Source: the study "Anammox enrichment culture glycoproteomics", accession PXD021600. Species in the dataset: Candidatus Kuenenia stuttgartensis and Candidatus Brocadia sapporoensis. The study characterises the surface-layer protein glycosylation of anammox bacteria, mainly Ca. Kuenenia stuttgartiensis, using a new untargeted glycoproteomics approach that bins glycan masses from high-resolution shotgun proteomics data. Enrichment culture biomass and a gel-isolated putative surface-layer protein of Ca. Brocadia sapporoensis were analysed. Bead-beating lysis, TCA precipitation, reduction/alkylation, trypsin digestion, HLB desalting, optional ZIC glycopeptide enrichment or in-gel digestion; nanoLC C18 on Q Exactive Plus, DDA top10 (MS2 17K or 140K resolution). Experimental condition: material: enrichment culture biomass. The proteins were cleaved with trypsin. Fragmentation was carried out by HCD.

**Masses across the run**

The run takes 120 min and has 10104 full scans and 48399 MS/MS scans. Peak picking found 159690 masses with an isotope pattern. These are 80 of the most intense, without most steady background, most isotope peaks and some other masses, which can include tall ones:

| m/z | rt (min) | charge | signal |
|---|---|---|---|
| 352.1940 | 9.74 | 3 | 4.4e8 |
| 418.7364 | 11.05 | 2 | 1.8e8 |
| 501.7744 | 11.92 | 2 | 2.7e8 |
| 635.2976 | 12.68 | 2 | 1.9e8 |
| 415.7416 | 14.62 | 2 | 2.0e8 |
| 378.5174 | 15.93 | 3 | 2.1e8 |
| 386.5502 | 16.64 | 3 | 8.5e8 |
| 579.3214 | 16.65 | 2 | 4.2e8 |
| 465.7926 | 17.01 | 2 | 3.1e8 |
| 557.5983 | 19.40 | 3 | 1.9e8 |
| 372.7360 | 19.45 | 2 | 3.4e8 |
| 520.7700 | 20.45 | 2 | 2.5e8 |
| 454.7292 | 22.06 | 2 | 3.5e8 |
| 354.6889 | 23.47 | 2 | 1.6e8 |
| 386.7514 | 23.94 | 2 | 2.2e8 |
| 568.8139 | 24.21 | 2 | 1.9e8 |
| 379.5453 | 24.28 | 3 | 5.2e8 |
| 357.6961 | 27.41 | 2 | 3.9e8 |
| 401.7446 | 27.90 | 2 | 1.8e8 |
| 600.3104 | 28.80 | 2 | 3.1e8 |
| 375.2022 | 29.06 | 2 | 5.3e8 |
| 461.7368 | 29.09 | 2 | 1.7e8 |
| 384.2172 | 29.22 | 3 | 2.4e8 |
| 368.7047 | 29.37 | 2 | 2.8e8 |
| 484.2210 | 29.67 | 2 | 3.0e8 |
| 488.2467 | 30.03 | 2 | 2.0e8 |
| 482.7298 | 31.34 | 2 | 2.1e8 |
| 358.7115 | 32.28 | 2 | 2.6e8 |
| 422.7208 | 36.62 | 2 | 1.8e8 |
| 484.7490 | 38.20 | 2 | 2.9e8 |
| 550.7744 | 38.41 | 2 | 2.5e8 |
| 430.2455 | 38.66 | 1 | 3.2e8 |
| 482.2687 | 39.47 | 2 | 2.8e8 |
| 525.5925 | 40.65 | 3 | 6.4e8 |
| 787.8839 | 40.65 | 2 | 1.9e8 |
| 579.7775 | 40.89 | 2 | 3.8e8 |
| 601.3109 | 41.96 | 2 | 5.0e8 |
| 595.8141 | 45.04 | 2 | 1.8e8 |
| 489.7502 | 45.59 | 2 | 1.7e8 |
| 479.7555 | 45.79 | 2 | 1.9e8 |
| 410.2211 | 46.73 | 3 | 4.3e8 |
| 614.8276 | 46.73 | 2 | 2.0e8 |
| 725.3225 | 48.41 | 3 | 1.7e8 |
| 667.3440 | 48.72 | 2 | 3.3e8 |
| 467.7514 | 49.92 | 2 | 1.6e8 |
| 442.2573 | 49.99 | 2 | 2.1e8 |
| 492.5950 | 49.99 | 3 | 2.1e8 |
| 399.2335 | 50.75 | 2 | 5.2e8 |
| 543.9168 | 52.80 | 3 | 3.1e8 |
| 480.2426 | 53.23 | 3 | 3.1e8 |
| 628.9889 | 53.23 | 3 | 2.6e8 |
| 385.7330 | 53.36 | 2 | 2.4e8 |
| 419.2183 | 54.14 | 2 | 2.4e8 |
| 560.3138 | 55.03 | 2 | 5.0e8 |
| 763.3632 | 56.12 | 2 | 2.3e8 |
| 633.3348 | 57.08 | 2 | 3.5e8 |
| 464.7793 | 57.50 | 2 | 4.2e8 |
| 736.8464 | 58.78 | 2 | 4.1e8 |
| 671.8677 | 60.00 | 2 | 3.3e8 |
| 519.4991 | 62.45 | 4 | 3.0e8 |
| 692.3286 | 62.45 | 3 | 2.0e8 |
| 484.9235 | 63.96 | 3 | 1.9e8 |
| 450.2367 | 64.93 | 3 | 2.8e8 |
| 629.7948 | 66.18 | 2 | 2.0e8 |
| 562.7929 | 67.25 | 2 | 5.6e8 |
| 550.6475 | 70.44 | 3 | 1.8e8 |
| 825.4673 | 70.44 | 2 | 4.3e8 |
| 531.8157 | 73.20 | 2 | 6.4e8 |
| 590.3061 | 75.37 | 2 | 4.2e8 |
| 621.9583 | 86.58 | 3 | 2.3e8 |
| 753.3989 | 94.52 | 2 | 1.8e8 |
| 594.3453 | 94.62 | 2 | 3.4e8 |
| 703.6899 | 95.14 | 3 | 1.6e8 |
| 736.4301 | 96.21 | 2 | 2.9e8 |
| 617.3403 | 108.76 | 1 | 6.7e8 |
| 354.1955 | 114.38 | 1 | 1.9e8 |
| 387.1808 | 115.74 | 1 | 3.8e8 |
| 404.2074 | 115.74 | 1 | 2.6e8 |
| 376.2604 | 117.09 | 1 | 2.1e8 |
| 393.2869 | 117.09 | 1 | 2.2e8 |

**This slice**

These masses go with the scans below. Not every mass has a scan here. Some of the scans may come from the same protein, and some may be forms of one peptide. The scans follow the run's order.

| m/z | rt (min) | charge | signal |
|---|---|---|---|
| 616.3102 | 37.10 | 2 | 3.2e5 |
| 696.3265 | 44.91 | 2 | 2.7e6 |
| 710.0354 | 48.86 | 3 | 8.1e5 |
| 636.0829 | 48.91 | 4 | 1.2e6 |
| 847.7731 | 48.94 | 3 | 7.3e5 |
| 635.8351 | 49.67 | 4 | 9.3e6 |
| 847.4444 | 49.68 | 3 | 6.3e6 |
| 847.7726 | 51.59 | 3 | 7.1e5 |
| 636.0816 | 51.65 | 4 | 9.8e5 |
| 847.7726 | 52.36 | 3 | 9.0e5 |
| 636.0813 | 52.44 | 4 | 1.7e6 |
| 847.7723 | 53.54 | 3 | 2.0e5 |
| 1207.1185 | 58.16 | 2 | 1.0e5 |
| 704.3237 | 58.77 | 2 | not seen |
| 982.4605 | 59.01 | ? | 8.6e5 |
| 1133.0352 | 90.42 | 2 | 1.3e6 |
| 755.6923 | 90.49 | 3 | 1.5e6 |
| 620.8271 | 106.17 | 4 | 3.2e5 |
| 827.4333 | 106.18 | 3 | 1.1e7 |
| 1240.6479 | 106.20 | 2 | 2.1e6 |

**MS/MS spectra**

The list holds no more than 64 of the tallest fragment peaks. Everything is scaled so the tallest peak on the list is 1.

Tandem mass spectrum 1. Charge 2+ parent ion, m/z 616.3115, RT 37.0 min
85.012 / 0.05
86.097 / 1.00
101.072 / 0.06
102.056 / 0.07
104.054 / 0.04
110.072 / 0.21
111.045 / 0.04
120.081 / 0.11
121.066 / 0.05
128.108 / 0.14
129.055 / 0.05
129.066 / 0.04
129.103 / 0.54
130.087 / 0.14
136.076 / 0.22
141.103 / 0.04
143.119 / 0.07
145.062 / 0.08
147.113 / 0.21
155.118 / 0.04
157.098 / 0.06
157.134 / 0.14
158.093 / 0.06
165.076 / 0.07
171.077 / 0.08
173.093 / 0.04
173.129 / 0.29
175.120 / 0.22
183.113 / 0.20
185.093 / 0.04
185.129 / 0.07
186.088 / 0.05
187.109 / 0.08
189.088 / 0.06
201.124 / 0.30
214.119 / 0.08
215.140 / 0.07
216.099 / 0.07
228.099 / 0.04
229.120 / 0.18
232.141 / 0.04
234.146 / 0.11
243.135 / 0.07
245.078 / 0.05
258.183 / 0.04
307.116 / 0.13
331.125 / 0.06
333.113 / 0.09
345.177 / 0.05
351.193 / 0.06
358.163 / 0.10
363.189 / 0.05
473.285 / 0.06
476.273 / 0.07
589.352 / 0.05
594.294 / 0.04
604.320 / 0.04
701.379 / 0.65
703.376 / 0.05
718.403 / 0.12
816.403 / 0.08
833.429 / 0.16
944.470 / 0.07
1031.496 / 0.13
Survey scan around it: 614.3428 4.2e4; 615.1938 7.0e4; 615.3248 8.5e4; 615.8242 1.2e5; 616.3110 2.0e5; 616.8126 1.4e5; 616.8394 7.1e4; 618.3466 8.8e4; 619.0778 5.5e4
Proposed peptide: VTSGADPMALNR 0.99
Protein: Chaperonin GroEL (groEL_3, A0A2C9CFG1, Kuenenia stuttgartiensis)
Annotation:
- 175.12: y1 +R
- 473.29: y4 +ALN
- 604.32: y5 +M
- 701.38: y6 +P
- 351.19: y6++
- 816.40: y7 +D
- 944.47: y9 +GA
- 1031.50: y10 +S
- 201.12: b2 +VT
- 345.18: b4 +SG
- 158.09: y1-NH3
- 183.11: b2-H2O
- 173.13: a2
- 101.07: internal GA-CO
- 129.07: internal GA
- 145.06: internal SG
- 157.13: internal AL-CO
- 171.08: internal TS-H2O
- 185.13: internal AL
- 189.09: internal TS
- 216.10: internal SGA
- 331.13: internal SGAD
- 86.10: imm(L/I)
- 104.05: imm(M)

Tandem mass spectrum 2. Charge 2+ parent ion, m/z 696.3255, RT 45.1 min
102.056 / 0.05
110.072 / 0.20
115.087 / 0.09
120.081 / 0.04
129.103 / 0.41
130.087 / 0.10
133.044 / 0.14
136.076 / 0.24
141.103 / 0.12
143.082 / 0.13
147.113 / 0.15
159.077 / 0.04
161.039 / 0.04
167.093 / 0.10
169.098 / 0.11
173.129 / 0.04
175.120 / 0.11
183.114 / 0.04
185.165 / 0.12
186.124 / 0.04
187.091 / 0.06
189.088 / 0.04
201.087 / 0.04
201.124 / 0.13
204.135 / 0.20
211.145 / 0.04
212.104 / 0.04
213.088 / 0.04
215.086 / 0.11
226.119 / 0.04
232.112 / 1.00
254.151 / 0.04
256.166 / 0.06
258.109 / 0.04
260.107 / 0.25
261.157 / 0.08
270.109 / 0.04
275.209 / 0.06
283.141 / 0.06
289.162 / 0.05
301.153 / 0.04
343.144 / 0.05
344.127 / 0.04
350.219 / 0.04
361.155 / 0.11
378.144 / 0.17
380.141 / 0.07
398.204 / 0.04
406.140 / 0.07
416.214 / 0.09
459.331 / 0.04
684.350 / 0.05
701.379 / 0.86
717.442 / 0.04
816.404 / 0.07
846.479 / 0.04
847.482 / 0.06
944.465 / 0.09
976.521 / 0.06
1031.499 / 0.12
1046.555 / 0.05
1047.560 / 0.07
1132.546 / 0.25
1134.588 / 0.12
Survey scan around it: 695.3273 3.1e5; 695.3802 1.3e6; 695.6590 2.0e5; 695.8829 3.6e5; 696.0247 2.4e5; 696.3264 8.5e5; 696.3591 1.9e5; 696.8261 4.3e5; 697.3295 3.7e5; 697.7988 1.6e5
Against scan 1, the neutral mass is about 160.03 Da heavier. The peaks in common include scan 1's y1, y6, y7, y9 and y10. Moved by the same mass: that scan's b2 to 361.16 (b3 here).
Proposed peptide: C(+57.02)VTSGADPMALNR 0.99
Protein: Chaperonin GroEL (groEL_3, A0A2C9CFG1, Kuenenia stuttgartiensis)
Annotation:
- 175.12: y1 +R
- 289.16: y2 +N
- 701.38: y6
- 816.40: y7 +D
- 944.47: y9 +GA
- 1031.50: y10 +S
- 1132.55: y11 +T
- 260.11: b2 +C(+57.02)V
- 361.16: b3 +T
- 684.35: y6-NH3
- 343.14: b3-H2O
- 133.04: a1
- 232.11: a2
- 173.13: internal VT-CO
- 183.11: internal VT-H2O
- 189.09: internal TS
- 201.12: internal VT
- 213.09: internal DP
- 344.13: internal DPM

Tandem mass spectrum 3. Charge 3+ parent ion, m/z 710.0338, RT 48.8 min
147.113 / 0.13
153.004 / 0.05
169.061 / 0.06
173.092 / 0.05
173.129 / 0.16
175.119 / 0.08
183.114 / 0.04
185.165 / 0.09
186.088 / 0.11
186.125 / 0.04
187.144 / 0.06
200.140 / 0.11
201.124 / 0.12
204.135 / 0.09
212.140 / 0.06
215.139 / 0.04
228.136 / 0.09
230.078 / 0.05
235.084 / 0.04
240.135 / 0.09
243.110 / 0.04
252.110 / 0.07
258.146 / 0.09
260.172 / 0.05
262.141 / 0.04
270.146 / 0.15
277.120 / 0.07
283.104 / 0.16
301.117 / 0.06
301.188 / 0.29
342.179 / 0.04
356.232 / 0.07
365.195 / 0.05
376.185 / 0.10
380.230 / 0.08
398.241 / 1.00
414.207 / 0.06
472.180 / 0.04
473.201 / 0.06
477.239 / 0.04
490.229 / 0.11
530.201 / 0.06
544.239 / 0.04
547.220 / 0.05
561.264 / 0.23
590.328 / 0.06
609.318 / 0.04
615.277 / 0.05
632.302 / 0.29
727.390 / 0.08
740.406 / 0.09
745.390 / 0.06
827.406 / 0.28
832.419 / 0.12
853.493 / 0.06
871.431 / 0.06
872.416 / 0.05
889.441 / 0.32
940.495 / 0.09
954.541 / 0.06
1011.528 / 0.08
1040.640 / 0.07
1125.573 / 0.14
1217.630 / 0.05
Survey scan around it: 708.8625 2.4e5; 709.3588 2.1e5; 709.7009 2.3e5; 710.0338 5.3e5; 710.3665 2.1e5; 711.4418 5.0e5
Proposed peptide: KVQNQNDIANIGSIAANNDK at M+1 0.99
Protein: Chaperonin GroEL (groEL_3, A0A2C9CFG1, Kuenenia stuttgartiensis)
Annotation:
- 147.11: y1 +K
- 262.14: y2 +D
- 376.19: y3 +N
- 490.23: y4 +N
- 561.26: y5 +A
- 632.30: y6 +A
- 745.39: y7 +I
- 832.42: y8 +S
- 889.44: y9 +G
- 356.23: b3 +KVQ
- 827.41: b7
- 414.21: b7++
- 940.50: b8 +I
- 1011.53: b9 +A
- 1125.57: b10 +N
- 473.20: y4-NH3
- 544.24: y5-NH3
- 615.28: y6-NH3
- 871.43: y9-H2O
- 872.42: y9-NH3
- 240.14: internal IGS-H2O
- 258.15: internal IGS
- 342.18: internal VQN
- 472.18: internal NQND

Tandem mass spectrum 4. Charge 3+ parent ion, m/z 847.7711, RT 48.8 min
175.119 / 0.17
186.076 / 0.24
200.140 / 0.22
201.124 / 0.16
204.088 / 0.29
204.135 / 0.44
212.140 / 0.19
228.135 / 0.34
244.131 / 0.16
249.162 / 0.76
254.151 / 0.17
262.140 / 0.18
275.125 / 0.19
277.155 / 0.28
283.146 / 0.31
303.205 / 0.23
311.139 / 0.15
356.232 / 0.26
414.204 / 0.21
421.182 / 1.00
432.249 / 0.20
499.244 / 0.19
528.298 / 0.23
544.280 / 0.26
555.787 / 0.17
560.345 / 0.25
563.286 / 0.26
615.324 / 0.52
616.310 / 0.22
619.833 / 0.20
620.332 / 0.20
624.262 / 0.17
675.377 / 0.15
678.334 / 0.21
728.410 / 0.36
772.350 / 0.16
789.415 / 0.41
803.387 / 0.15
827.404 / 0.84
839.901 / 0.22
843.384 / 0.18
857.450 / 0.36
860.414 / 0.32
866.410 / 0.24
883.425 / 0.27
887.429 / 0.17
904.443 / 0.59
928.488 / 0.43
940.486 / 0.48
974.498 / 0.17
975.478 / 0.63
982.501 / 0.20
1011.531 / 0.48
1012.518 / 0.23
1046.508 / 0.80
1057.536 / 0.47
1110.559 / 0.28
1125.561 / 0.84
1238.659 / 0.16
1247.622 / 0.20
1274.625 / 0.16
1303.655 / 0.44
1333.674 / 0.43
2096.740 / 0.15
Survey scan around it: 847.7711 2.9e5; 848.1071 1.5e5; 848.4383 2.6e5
Proposed peptide: KVQNQNDIANIGSIAAN(+0.98)NDKEVGK 0.90; KVQNQNDIANIGSIAANN(+0.98)DKEVGK 0.05
Protein: Chaperonin GroEL (groEL_3, A0A2C9CFG1, Kuenenia stuttgartiensis)
Annotation for the leading candidate:
- 204.14: y2 +GK
- 303.21: y3 +V
- 432.25: y4 +E
- 560.35: y5 +K
- 675.38: y6 +D
- 789.42: y7 +N
- 904.44: y8 +N(+0.98)
- 975.48: y9 +A
- 1046.51: y10 +A
- 1303.66: y13 +GSI
- 356.23: b3 +KVQ
- 827.40: b7
- 414.20: b7++
- 940.49: b8 +I
- 1011.53: b9 +A
- 1125.56: b10 +N
- 563.29: b10++
- 1238.66: b11 +I
- 619.83: b11++
- 887.43: y8-NH3
- 620.33: b11++ iso1

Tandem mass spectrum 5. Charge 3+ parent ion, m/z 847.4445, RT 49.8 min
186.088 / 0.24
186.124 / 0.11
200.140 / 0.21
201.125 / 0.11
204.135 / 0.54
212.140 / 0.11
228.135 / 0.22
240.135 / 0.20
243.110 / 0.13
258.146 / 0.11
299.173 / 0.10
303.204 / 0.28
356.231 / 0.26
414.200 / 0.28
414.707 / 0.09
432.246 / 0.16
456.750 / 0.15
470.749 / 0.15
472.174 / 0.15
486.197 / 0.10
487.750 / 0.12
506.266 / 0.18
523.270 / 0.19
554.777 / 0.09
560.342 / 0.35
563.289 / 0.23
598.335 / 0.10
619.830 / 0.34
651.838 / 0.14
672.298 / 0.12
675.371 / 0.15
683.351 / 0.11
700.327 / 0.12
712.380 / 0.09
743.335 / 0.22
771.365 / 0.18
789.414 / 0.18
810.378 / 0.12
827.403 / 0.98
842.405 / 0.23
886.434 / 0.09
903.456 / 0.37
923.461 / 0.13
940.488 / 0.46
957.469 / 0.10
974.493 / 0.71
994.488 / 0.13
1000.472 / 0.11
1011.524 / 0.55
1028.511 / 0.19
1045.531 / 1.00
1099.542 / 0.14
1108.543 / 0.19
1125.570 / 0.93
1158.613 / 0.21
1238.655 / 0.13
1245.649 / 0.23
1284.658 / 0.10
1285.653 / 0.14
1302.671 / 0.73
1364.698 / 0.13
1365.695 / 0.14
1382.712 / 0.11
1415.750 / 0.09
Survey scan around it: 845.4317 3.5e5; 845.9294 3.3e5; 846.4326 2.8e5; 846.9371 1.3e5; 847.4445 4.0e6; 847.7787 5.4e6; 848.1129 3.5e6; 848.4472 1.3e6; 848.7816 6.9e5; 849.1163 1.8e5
Compared with scan 4, this peptide measures about 0.98 Da lighter. Shared peaks include that scan's b11, b11++, y2, y3, y4, y5, y6 and y7. Moved by the same mass: scan 4's y8 to 903.46, y9 to 974.49, y10 to 1045.53, y13 to 1302.67.
Proposed peptide: KVQNQNDIANIGSIAANNDKEVGK 0.99
Protein: Chaperonin GroEL (groEL_3, A0A2C9CFG1, Kuenenia stuttgartiensis)
Annotation:
- 204.14: y2 +GK
- 303.20: y3 +V
- 432.25: y4 +E
- 560.34: y5 +K
- 675.37: y6 +D
- 789.41: y7 +N
- 903.46: y8 +N
- 974.49: y9 +A
- 487.75: y9++
- 1045.53: y10 +A
- 523.27: y10++
- 1158.61: y11 +I
- 1245.65: y12 +S
- 1302.67: y13 +G
- 651.84: y13++
- 1415.75: y14 +I
- 356.23: b3 +KVQ
- 598.34: b5 +NQ
- 712.38: b6 +N
- 827.40: b7 +D
- 940.49: b8 +I
- 470.75: b8++
- 1011.52: b9 +A
- 506.27: b9++
- 1125.57: b10 +N
- 563.29: b10++
- 1238.66: b11 +I
- 619.83: b11++
- 1382.71: b13 +GS
- 186.12: y2-H2O
- 886.43: y8-NH3
- 957.47: y9-NH3
- 1028.51: y10-NH3
- 1284.66: y13-H2O
- 1285.65: y13-NH3
- 810.38: b7-NH3
- 923.46: b8-NH3
- 1108.54: b10-NH3
- 554.78: b10-NH3++
- 1364.70: b13-H2O
- 683.35: b13-NH3++
- 186.09: internal AN
- 200.14: internal VQ-CO
- 201.13: internal SI
- 228.14: internal VQ
- 240.14: internal KE-H2O
- 243.11: internal QN
- 258.15: internal KE
- 299.17: internal IAN
- 414.20: internal NDIA
- 1365.70: b13-H2O iso1

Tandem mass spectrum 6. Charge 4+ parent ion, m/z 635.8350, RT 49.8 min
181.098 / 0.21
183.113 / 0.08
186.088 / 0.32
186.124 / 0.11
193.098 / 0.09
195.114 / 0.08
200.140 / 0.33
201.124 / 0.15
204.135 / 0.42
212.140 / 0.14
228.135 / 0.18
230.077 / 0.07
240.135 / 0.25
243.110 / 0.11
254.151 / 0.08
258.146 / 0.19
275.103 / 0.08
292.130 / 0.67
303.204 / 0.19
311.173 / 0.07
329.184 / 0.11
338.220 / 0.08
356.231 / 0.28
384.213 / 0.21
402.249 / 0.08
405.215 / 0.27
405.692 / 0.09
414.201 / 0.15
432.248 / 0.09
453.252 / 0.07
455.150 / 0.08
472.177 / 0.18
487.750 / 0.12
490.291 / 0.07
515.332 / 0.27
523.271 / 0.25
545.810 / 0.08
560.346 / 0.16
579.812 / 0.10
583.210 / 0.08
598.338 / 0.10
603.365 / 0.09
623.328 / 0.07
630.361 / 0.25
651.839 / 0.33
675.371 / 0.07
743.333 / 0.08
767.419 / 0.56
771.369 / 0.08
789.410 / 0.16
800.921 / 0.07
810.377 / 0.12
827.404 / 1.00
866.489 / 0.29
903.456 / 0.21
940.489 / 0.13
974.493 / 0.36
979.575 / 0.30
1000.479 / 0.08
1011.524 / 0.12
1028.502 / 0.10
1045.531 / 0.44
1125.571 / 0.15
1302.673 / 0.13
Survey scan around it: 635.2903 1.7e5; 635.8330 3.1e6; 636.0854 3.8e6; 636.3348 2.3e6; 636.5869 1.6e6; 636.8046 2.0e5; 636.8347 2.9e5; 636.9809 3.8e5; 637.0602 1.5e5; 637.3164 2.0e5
The same neutral mass as scan 5, in a different charge state and at about the same time. The peaks in common include scan 5's y7, y8, y9, y9++, y10, y10++, y13 and y13++.
Proposed peptide: KVQNQNDIANIGSIAANNDKEVGK 0.99
Protein: Chaperonin GroEL (groEL_3, A0A2C9CFG1, Kuenenia stuttgartiensis)
Annotation:
- 204.14: y2 +GK
- 303.20: y3 +V
- 432.25: y4 +E
- 560.35: y5 +K
- 675.37: y6 +D
- 789.41: y7 +N
- 903.46: y8 +N
- 974.49: y9 +A
- 487.75: y9++
- 1045.53: y10 +A
- 523.27: y10++
- 579.81: y11++ +I
- 623.33: y12++ +S
- 1302.67: y13 +G
- 651.84: y13++
- 800.92: y16++ +ANI
- 356.23: b3 +KVQ
- 598.34: b5 +NQ
- 827.40: b7 +ND
- 414.20: b7++
- 940.49: b8 +I
- 1011.52: b9 +A
- 1125.57: b10 +N
- 186.12: y2-H2O
- 329.18: y6-H2O++
- 1028.50: y10-NH3
- 338.22: b3-H2O
- 453.25: b4-NH3
- 810.38: b7-NH3
- 405.69: b7-NH3++
- 183.11: internal SI-H2O
- 186.09: internal AN
- 200.14: internal VQ-CO
- 201.12: internal SI
- 228.14: internal VQ
- 230.08: internal ND
- 240.14: internal KE-H2O
- 243.11: internal QN
- 258.15: internal KE
- 472.18: internal NQND

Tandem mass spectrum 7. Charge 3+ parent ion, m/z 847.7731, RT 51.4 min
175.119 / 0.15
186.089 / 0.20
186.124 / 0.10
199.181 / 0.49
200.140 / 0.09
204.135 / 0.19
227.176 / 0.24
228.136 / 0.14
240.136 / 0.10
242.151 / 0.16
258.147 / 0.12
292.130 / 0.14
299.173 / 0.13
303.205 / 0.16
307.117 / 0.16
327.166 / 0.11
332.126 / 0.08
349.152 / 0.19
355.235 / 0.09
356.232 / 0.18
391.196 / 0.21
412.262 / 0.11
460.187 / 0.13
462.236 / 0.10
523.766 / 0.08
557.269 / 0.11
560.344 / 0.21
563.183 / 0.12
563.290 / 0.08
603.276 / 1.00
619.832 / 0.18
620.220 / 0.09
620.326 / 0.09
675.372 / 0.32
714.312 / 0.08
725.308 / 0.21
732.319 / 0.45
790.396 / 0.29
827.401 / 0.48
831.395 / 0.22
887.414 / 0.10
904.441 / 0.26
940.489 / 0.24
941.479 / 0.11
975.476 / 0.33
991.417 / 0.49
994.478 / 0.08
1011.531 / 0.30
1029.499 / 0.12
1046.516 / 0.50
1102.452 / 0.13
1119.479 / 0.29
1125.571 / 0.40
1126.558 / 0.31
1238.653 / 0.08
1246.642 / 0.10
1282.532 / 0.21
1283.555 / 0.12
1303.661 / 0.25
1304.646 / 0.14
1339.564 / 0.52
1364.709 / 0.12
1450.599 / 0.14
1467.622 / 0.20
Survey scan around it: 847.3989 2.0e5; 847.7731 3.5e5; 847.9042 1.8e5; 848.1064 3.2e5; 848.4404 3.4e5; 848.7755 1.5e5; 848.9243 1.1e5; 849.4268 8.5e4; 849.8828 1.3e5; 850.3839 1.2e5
Same precursor as scan 4, but 3 min later. A modification may sit on another residue here, which would move the fragments between the two sites. Recurring here: scan 4's y2, y3, y5, y6, y8, y9, y10 and y13.
Proposed peptide: KVQNQNDIANIGSIAANN(+0.98)DKEVGK 0.95
Protein: Chaperonin GroEL (groEL_3, A0A2C9CFG1, Kuenenia stuttgartiensis)
Annotation:
- 204.14: y2 +GK
- 303.21: y3 +V
- 560.34: y5 +KE
- 675.37: y6 +D
- 790.40: y7 +N(+0.98)
- 904.44: y8 +N
- 975.48: y9 +A
- 1046.52: y10 +A
- 523.77: y10++
- 1246.64: y12 +SI
- 1303.66: y13 +G
- 356.23: b3 +KVQ
- 827.40: b7
- 940.49: b8 +I
- 1011.53: b9 +A
- 1125.57: b10 +N
- 563.29: b10++
- 1238.65: b11 +I
- 619.83: b11++
- 186.12: y2-H2O
- 887.41: y8-NH3
- 1029.50: y10-NH3
- 462.24: b8-NH3++
- 1364.71: b13-H2O
- 240.14: internal IGS-H2O
- 258.15: internal IGS
- 299.17: internal IAN

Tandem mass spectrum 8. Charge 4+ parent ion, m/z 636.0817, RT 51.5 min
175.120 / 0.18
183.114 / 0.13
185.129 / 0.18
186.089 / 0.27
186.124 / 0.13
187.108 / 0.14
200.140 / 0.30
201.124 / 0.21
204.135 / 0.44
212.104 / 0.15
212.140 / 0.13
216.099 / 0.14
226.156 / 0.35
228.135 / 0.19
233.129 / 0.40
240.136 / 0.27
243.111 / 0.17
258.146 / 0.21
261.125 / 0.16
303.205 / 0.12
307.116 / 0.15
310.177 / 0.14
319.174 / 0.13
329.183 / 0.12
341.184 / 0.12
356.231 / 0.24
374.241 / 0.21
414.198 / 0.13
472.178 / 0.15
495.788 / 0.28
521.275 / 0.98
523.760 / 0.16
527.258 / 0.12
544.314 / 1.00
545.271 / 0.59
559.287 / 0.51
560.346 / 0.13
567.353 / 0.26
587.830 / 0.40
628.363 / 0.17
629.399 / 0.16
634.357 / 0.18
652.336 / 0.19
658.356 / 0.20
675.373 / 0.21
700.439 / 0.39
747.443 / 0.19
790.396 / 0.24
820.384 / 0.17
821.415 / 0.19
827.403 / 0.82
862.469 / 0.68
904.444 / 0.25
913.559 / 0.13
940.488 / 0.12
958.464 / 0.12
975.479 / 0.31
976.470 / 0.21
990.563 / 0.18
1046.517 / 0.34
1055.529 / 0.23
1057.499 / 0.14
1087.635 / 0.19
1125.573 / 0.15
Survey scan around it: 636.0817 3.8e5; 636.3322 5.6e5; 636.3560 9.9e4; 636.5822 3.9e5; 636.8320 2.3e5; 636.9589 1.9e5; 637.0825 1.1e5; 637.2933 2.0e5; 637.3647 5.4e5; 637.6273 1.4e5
Same neutral mass as scan 7, at another charge and at about the same time. The peaks in common include that scan's y3, y5, y6, y7, y8, y9, y10 and y10++.
Proposed peptide: KVQNQNDIANIGSIAANN(+0.98)DKEVGK 0.95
Protein: Chaperonin GroEL (groEL_3, A0A2C9CFG1, Kuenenia stuttgartiensis)
Annotation:
- 204.14: y2 +GK
- 303.21: y3 +V
- 560.35: y5 +KE
- 675.37: y6 +D
- 790.40: y7 +N(+0.98)
- 904.44: y8 +N
- 975.48: y9 +A
- 1046.52: y10 +A
- 523.76: y10++
- 652.34: y13++ +GSI
- 356.23: b3 +KVQ
- 827.40: b7
- 940.49: b8 +I
- 1125.57: b10 +AN
- 1055.53: b20++
- 186.12: y2-H2O
- 187.11: y2-NH3
- 329.18: y6-H2O++
- 958.46: y9-NH3
- 240.14: internal IGS-H2O
- 258.15: internal IGS
- 414.20: internal NDIA
- 472.18: internal NQND

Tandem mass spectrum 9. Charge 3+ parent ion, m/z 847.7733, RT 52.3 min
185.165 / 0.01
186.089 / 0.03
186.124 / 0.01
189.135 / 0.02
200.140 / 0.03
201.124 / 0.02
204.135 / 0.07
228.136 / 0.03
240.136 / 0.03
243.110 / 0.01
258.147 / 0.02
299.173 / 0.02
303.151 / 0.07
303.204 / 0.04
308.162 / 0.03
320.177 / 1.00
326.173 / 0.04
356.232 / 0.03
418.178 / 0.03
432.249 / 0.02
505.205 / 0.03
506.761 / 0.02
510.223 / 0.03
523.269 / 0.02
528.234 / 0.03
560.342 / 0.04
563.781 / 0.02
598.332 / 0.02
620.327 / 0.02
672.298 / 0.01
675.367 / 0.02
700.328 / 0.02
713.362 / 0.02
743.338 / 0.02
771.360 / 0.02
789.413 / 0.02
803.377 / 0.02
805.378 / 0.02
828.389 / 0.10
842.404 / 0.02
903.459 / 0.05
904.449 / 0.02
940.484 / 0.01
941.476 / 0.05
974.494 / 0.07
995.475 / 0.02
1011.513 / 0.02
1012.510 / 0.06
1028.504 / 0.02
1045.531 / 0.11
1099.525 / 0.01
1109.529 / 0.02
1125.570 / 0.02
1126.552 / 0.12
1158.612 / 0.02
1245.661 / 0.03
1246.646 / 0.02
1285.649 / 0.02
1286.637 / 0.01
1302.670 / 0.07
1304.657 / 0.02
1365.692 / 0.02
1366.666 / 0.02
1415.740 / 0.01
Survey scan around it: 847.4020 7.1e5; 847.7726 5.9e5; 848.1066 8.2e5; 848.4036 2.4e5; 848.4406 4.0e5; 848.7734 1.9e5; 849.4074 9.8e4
Same neutral mass as scan 8, at another charge. A modification may sit on another residue here, which would move the fragments between the two sites. Shared peaks include that scan's b3, y2, y3, y5 and y6.
Proposed peptide: KVQNQN(+0.98)DIANIGSIAANNDKEVGK 0.90; KVQN(+0.98)QNDIANIGSIAANNDKEVGK 0.05
Protein: Chaperonin GroEL (groEL_3, A0A2C9CFG1, Kuenenia stuttgartiensis)
Annotation for the leading candidate:
- 204.14: y2 +GK
- 303.20: y3 +V
- 432.25: y4 +E
- 560.34: y5 +K
- 675.37: y6 +D
- 789.41: y7 +N
- 903.46: y8 +N
- 974.49: y9 +A
- 1045.53: y10 +A
- 523.27: y10++
- 1158.61: y11 +I
- 1245.66: y12 +S
- 1302.67: y13 +G
- 356.23: b3 +KVQ
- 598.33: b5 +NQ
- 713.36: b6 +N(+0.98)
- 828.39: b7 +D
- 941.48: b8 +I
- 1012.51: b9 +A
- 506.76: b9++
- 1126.55: b10 +N
- 563.78: b10++
- 620.33: b11++ +I
- 186.12: y2-H2O
- 1028.50: y10-NH3
- 1285.65: y13-NH3
- 995.48: b9-NH3
- 1109.53: b10-NH3
- 1365.69: b13-H2O
- 1366.67: b13-NH3
- 240.14: internal IGS-H2O
- 258.15: internal IGS
- 299.17: internal IAN

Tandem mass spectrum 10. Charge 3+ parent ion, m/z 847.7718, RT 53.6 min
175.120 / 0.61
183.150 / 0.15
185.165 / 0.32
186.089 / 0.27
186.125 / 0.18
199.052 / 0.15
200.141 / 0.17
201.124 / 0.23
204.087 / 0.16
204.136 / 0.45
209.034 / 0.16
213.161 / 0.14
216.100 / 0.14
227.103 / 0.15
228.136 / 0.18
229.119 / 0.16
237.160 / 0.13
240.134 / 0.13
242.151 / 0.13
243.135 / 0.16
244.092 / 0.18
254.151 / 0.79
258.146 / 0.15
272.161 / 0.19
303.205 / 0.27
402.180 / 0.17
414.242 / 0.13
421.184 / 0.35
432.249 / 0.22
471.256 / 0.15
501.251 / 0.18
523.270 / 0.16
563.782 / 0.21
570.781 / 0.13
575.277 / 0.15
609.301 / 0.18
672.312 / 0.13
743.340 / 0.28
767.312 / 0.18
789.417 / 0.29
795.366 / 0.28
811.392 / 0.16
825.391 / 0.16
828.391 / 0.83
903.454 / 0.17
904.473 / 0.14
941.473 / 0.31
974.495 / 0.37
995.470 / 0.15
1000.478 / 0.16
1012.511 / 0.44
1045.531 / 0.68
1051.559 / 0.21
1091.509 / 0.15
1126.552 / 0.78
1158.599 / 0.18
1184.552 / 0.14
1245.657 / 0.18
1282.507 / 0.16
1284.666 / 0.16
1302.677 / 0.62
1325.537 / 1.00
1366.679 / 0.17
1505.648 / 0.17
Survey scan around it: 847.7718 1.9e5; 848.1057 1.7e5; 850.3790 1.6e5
The same precursor as scan 4, but 5 min later. A modification may sit on another residue here, which would move the fragments between the two sites. Recurring here: scan 4's y2, y3, y4 and y7.
Proposed peptide: KVQN(+0.98)QNDIANIGSIAANNDKEVGK 0.80; KVQNQN(+0.98)DIANIGSIAANNDKEVGK 0.10; KVQ(+0.98)NQNDIANIGSIAANNDKEVGK 0.05
Protein: Chaperonin GroEL (groEL_3, A0A2C9CFG1, Kuenenia stuttgartiensis)
Annotation for the leading candidate:
- 204.14: y2 +GK
- 303.21: y3 +V
- 432.25: y4 +E
- 789.42: y7 +NDK
- 903.45: y8 +N
- 974.50: y9 +A
- 1045.53: y10 +A
- 523.27: y10++
- 1245.66: y12 +SI
- 1302.68: y13 +G
- 471.26: b4
- 828.39: b7 +QND
- 941.47: b8 +I
- 1012.51: b9 +A
- 1126.55: b10 +N
- 563.78: b10++
- 186.13: y2-H2O
- 414.24: y4-H2O
- 272.16: y5-NH3++
- 1284.67: y13-H2O
- 995.47: b9-NH3
- 1366.68: b13-NH3
- 186.09: internal AN
- 200.14: internal VQ-CO
- 201.12: internal SI
- 216.10: internal QN(+0.98)-CO
- 228.14: internal VQ
- 229.12: internal DI
- 240.13: internal KE-H2O
- 244.09: internal QN(+0.98)
- 258.15: internal KE

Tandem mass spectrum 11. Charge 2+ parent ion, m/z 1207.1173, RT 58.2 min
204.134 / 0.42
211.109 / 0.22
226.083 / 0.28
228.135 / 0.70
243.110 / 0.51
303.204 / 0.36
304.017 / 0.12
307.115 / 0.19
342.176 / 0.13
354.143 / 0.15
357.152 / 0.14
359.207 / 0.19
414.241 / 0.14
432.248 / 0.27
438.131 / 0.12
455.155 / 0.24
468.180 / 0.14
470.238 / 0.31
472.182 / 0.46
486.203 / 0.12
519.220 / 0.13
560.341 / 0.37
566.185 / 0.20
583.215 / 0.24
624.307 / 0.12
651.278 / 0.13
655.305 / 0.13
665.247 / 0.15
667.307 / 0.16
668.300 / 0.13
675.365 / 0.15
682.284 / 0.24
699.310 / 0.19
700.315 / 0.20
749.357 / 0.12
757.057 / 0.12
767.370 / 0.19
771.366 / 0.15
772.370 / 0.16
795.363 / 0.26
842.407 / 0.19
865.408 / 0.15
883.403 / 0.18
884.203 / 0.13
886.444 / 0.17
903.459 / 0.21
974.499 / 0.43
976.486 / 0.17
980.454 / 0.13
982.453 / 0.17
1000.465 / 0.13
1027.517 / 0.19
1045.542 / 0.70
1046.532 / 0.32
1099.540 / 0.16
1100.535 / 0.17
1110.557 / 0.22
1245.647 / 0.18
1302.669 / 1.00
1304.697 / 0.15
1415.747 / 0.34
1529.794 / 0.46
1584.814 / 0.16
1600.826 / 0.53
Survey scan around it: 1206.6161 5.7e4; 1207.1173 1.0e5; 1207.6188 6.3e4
Proposed peptide: VQNQNDIANIGSIAANNDKEVGK at M+1 0.99
Protein: Chaperonin GroEL (groEL_3, A0A2C9CFG1, Kuenenia stuttgartiensis)
Annotation:
- 204.13: y2 +GK
- 303.20: y3 +V
- 432.25: y4 +E
- 560.34: y5 +K
- 675.37: y6 +D
- 903.46: y8 +NN
- 974.50: y9 +A
- 1045.54: y10 +A
- 1245.65: y12 +SI
- 1302.67: y13 +G
- 1415.75: y14 +I
- 1529.79: y15 +N
- 1600.83: y16 +A
- 228.14: b2 +VQ
- 342.18: b3 +N
- 470.24: b4 +Q
- 699.31: b6 +ND
- 1110.56: b10
- 414.24: y4-H2O
- 772.37: y7-NH3
- 886.44: y8-NH3
- 1027.52: y10-H2O
- 211.11: b2-NH3
- 682.28: b6-NH3
- 795.36: b7-NH3
- 865.41: b8-H2O
- 980.45: b9-NH3
- 243.11: internal QN
- 357.15: internal NQN
- 472.18: internal NQND
- 700.32: b6 iso1

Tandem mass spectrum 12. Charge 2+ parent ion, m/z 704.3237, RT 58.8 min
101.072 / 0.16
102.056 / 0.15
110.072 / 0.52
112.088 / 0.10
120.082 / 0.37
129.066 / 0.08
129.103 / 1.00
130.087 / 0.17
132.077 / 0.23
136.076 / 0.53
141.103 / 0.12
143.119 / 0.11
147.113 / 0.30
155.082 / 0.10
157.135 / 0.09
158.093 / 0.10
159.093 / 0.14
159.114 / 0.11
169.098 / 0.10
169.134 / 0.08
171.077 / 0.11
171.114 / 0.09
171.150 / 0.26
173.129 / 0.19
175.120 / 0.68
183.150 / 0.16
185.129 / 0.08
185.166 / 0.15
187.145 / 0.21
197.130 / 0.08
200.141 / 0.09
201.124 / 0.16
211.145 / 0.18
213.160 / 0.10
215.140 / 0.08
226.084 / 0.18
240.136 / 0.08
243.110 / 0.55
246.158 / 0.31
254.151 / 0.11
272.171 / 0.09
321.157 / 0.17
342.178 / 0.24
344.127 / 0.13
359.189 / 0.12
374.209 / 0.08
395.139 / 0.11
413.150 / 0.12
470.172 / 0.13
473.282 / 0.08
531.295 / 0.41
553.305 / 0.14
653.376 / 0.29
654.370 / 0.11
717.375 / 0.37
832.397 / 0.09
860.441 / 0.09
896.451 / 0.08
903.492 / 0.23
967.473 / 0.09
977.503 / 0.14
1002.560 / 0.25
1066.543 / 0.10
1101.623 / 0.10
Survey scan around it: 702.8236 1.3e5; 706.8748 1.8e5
Against scan 2, the neutral mass is about 16.00 Da heavier. The peaks in common include scan 2's y1. Moved by the same mass: that scan's y6 to 717.38, y7 to 832.40.
Proposed peptide: C(+57.02)VTSGADPM(+15.99)ALNR 0.90
Protein: Chaperonin GroEL (groEL_3, A0A2C9CFG1, Kuenenia stuttgartiensis)
Annotation:
- 175.12: y1 +R
- 473.28: y4 +ALN
- 717.38: y6 +PM(+15.99)
- 359.19: y6++
- 832.40: y7 +D
- 158.09: y1-NH3
- 653.38: y6-CH4SO
- 112.09: imm(R-NH3)

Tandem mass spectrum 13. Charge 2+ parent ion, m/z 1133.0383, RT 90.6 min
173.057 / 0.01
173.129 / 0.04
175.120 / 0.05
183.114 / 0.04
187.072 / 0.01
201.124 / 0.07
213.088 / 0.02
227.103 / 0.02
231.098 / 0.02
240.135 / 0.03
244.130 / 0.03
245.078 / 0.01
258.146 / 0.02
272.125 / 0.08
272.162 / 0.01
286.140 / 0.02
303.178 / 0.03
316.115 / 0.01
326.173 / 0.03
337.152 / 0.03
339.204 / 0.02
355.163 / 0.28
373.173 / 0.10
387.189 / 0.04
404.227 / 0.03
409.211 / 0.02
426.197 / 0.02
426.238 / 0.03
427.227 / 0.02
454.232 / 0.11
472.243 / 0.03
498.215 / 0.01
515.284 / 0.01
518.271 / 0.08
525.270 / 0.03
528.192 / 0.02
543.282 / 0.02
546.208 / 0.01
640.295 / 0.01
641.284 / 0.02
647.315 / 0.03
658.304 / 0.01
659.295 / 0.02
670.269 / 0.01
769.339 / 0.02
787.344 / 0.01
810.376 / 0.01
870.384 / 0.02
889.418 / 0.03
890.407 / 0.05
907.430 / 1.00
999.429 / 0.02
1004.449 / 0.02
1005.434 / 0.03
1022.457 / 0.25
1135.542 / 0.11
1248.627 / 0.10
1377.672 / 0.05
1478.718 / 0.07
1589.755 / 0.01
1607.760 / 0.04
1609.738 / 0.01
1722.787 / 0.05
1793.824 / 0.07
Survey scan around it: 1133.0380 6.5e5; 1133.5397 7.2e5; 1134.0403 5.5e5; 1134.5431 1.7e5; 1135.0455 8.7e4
Proposed peptide: DGVTVADETELIDPYENTGAR 0.99
Protein: Chaperonin GroEL (groEL_3, A0A2C9CFG1, Kuenenia stuttgartiensis)
Annotation:
- 175.12: y1 +R
- 303.18: y3 +GA
- 404.23: y4 +T
- 518.27: y5 +N
- 647.32: y6 +E
- 810.38: y7 +Y
- 907.43: y8 +P
- 1022.46: y9 +D
- 1135.54: y10 +I
- 1248.63: y11 +L
- 1377.67: y12 +E
- 1478.72: y13 +T
- 1607.76: y14 +E
- 1722.79: y15 +D
- 1793.82: y16 +A
- 173.06: b2 +DG
- 272.13: b3 +V
- 373.17: b4 +T
- 472.24: b5 +V
- 543.28: b6 +A
- 658.30: b7 +D
- 787.34: b8 +E
- 889.42: y8-H2O
- 890.41: y8-NH3
- 1004.45: y9-H2O
- 1005.43: y9-NH3
- 1589.76: y14-H2O
- 355.16: b4-H2O
- 454.23: b5-H2O
- 525.27: b6-H2O
- 640.30: b7-H2O
- 769.34: b8-H2O
- 870.38: b9-H2O
- 999.43: b10-H2O
- 244.13: a3
- 515.28: a6
- 173.13: internal VT-CO
- 183.11: internal VT-H2O
- 187.07: internal AD
- 201.12: internal VT
- 213.09: internal DP
- 231.10: internal ET
- 240.14: internal GVT-H2O
- 245.08: internal DE
- 258.15: internal GVT
- 272.16: internal TVA
- 286.14: internal VAD
- 316.12: internal ADE
- 326.17: internal IDP
- 387.19: internal TVAD

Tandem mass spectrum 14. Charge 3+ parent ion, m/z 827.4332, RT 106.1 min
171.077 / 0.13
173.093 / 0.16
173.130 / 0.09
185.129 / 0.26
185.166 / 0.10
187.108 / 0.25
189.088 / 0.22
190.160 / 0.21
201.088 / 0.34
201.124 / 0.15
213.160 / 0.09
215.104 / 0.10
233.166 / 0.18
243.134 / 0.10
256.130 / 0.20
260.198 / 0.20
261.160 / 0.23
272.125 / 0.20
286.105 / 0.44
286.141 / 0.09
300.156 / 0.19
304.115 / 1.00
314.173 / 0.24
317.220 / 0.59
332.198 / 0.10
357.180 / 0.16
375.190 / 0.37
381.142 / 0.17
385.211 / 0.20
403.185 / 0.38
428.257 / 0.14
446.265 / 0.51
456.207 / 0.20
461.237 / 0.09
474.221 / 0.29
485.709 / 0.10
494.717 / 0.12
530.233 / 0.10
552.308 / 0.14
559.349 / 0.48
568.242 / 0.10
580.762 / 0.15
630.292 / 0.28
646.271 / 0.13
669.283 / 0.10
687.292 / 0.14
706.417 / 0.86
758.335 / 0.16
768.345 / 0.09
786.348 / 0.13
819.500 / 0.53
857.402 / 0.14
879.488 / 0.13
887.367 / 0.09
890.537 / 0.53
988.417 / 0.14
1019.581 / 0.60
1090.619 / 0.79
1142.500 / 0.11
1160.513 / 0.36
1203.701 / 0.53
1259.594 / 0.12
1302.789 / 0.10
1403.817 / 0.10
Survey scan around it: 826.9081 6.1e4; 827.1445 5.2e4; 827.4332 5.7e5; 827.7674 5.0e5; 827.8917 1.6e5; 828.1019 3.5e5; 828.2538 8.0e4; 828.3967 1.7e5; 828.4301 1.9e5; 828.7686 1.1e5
Proposed peptide: TSDVAGDGTTTATVLAEAIFLEGLK 0.99
Protein: Chaperonin GroEL (groEL_3, A0A2C9CFG1, Kuenenia stuttgartiensis)
Annotation:
- 260.20: y2 +LK
- 317.22: y3 +G
- 446.27: y4 +E
- 559.35: y5 +L
- 706.42: y6 +F
- 819.50: y7 +I
- 890.54: y8 +A
- 1019.58: y9 +E
- 1090.62: y10 +A
- 1203.70: y11 +L
- 1403.82: y13 +TV
- 189.09: b2 +TS
- 304.12: b3 +D
- 403.19: b4 +V
- 474.22: b5 +A
- 646.27: b7 +GD
- 428.26: y4-H2O
- 171.08: b2-H2O
- 286.11: b3-H2O
- 456.21: b5-H2O
- 988.42: b11-H2O
- 1160.51: b13-H2O
- 375.19: a4
- 173.09: internal TA
- 173.13: internal TV-CO
- 185.13: internal LA
- 185.17: internal VL-CO
- 187.11: internal DV-CO
- 201.09: internal AE
- 201.12: internal TV
- 213.16: internal VL
- 215.10: internal DV
- 233.17: internal IF-CO
- 243.13: internal LE
- 261.16: internal IF
- 272.13: internal AEA
- 286.14: internal DVA
- 300.16: internal LEG
- 314.17: internal LAE
- 332.20: internal AIF
- 385.21: internal LAEA

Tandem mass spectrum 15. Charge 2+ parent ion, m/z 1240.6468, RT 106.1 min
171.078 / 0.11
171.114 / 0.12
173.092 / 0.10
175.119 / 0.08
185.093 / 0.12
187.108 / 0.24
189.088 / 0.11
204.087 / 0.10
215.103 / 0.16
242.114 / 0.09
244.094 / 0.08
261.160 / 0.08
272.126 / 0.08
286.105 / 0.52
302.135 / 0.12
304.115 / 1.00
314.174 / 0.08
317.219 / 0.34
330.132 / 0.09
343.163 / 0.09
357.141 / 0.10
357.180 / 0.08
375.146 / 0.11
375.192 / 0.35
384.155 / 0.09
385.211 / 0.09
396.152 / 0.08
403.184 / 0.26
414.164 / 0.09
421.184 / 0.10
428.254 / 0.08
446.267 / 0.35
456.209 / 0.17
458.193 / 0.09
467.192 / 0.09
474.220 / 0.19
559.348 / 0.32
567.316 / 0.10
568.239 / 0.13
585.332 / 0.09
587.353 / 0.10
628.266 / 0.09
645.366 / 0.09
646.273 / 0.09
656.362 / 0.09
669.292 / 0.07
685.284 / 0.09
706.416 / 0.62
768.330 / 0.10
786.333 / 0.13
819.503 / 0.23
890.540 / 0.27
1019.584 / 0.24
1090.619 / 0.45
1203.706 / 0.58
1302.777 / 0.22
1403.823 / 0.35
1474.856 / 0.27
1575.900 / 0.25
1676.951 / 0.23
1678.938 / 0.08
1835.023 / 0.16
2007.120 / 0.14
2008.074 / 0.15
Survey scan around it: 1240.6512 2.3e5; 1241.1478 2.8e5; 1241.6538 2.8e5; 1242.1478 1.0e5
Same neutral mass as scan 14, in a different charge state and at about the same time. Recurring here: scan 14's y5, y6, y7, y8, y9, y10, y11 and y13.
Proposed peptide: TSDVAGDGTTTATVLAEAIFLEGLK 0.99
Protein: Chaperonin GroEL (groEL_3, A0A2C9CFG1, Kuenenia stuttgartiensis)
Annotation:
- 317.22: y3 +GLK
- 446.27: y4 +E
- 559.35: y5 +L
- 706.42: y6 +F
- 819.50: y7 +I
- 890.54: y8 +A
- 1019.58: y9 +E
- 1090.62: y10 +A
- 1203.71: y11 +L
- 1302.78: y12 +V
- 1403.82: y13 +T
- 1474.86: y14 +A
- 1575.90: y15 +T
- 1676.95: y16 +T
- 1835.02: y18 +GT
- 189.09: b2 +TS
- 304.12: b3 +D
- 403.18: b4 +V
- 474.22: b5 +A
- 646.27: b7 +GD
- 428.25: y4-H2O
- 171.08: b2-H2O
- 286.11: b3-H2O
- 456.21: b5-H2O
- 628.27: b7-H2O
- 685.28: b8-H2O
- 786.33: b9-H2O
- 375.19: a4
- 171.11: internal VA
- 173.09: internal TA
- 187.11: internal DV-CO
- 215.10: internal DV
- 244.09: internal AGD
- 261.16: internal IF
- 272.13: internal AEA
- 302.14: internal SDV
- 314.17: internal LAE
- 343.16: internal DVAG
- 385.21: internal LAEA

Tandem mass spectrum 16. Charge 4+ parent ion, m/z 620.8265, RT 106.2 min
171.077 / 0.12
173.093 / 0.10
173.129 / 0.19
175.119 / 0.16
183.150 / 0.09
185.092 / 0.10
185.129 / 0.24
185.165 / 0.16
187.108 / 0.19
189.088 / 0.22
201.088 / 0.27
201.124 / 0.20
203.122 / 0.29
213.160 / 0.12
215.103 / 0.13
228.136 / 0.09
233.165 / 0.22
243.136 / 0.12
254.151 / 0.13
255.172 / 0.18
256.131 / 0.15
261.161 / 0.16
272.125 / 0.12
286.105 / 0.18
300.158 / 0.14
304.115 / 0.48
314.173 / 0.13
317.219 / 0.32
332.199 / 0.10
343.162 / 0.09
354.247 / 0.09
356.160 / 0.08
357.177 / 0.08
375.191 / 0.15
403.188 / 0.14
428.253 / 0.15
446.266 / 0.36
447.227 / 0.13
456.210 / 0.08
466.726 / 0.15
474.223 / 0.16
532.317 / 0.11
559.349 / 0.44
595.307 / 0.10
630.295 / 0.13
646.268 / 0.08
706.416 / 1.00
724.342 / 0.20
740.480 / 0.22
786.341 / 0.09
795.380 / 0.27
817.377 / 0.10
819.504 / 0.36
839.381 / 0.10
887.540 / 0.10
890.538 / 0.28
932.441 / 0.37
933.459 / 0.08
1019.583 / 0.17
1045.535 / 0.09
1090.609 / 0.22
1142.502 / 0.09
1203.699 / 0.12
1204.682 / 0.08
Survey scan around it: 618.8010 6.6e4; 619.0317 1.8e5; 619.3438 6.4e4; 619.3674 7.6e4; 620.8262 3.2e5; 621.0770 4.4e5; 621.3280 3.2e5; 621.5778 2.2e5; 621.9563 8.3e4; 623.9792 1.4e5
The same neutral mass as scan 14, in a different charge state and at about the same time. Recurring here: scan 14's y4, y5, y6, y7, y8, y9, y10 and y11.
Proposed peptide: TSDVAGDGTTTATVLAEAIFLEGLK 0.99
Protein: Chaperonin GroEL (groEL_3, A0A2C9CFG1, Kuenenia stuttgartiensis)
Annotation:
- 317.22: y3 +GLK
- 446.27: y4 +E
- 559.35: y5 +L
- 706.42: y6 +F
- 819.50: y7 +I
- 890.54: y8 +A
- 1019.58: y9 +E
- 1090.61: y10 +A
- 1203.70: y11 +L
- 189.09: b2 +TS
- 304.12: b3 +D
- 403.19: b4 +V
- 474.22: b5 +A
- 646.27: b7 +GD
- 428.25: y4-H2O
- 171.08: b2-H2O
- 286.11: b3-H2O
- 456.21: b5-H2O
- 786.34: b9-H2O
- 375.19: a4
- 173.09: internal TA
- 173.13: internal TV-CO
- 185.13: internal LA
- 185.17: internal VL-CO
- 187.11: internal DV-CO
- 201.09: internal AE
- 201.12: internal TV
- 213.16: internal VL
- 215.10: internal DV
- 228.14: internal VAG
- 233.17: internal IF-CO
- 243.14: internal LE
- 261.16: internal IF
- 272.13: internal AEA
- 300.16: internal LEG
- 314.17: internal LAE
- 332.20: internal AIF
- 343.16: internal DVAG
- 447.23: internal FLEG

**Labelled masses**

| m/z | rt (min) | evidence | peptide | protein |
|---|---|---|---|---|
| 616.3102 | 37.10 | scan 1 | VTSGADPMALNR | Chaperonin GroEL (A0A2C9CFG1) |
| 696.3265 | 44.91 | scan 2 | C(+57.02)VTSGADPMALNR | Chaperonin GroEL (A0A2C9CFG1) |
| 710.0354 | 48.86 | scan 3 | KVQNQNDIANIGSIAANNDK at M+1 | Chaperonin GroEL (A0A2C9CFG1) |
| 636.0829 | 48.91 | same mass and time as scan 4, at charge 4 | KVQNQNDIANIGSIAAN(+0.98)NDKEVGK (site uncertain) | Chaperonin GroEL (A0A2C9CFG1) |
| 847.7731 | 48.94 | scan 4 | KVQNQNDIANIGSIAAN(+0.98)NDKEVGK (site uncertain) | Chaperonin GroEL (A0A2C9CFG1) |
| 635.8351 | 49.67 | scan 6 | KVQNQNDIANIGSIAANNDKEVGK | Chaperonin GroEL (A0A2C9CFG1) |
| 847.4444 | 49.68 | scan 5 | KVQNQNDIANIGSIAANNDKEVGK | Chaperonin GroEL (A0A2C9CFG1) |
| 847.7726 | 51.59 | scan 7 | KVQNQNDIANIGSIAANN(+0.98)DKEVGK | Chaperonin GroEL (A0A2C9CFG1) |
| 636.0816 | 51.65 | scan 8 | KVQNQNDIANIGSIAANN(+0.98)DKEVGK | Chaperonin GroEL (A0A2C9CFG1) |
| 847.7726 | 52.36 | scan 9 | KVQNQN(+0.98)DIANIGSIAANNDKEVGK (site uncertain) | Chaperonin GroEL (A0A2C9CFG1) |
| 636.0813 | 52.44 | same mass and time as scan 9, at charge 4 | KVQNQN(+0.98)DIANIGSIAANNDKEVGK (site uncertain) | Chaperonin GroEL (A0A2C9CFG1) |
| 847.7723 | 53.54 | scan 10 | KVQN(+0.98)QNDIANIGSIAANNDKEVGK (site uncertain) | Chaperonin GroEL (A0A2C9CFG1) |
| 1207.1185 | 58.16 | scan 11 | VQNQNDIANIGSIAANNDKEVGK at M+1 | Chaperonin GroEL (A0A2C9CFG1) |
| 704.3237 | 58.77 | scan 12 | C(+57.02)VTSGADPM(+15.99)ALNR | Chaperonin GroEL (A0A2C9CFG1) |
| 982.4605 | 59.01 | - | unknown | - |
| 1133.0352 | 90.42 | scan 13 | DGVTVADETELIDPYENTGAR | Chaperonin GroEL (A0A2C9CFG1) |
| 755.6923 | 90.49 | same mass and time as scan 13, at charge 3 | DGVTVADETELIDPYENTGAR | Chaperonin GroEL (A0A2C9CFG1) |
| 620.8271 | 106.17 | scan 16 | TSDVAGDGTTTATVLAEAIFLEGLK | Chaperonin GroEL (A0A2C9CFG1) |
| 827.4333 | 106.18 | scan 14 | TSDVAGDGTTTATVLAEAIFLEGLK | Chaperonin GroEL (A0A2C9CFG1) |
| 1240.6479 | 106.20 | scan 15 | TSDVAGDGTTTATVLAEAIFLEGLK | Chaperonin GroEL (A0A2C9CFG1) |

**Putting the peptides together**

- Scans 1, 2, 3, 4, 5, 6, 7, 8, 9, 10, 11, 12, 13, 14, 15 and 16: 7 peptides of Chaperonin GroEL (groEL_3, A0A2C9CFG1, Kuenenia stuttgartiensis). These scans cover residues 51-71, 80-117 and 136-159 of its 556 residues.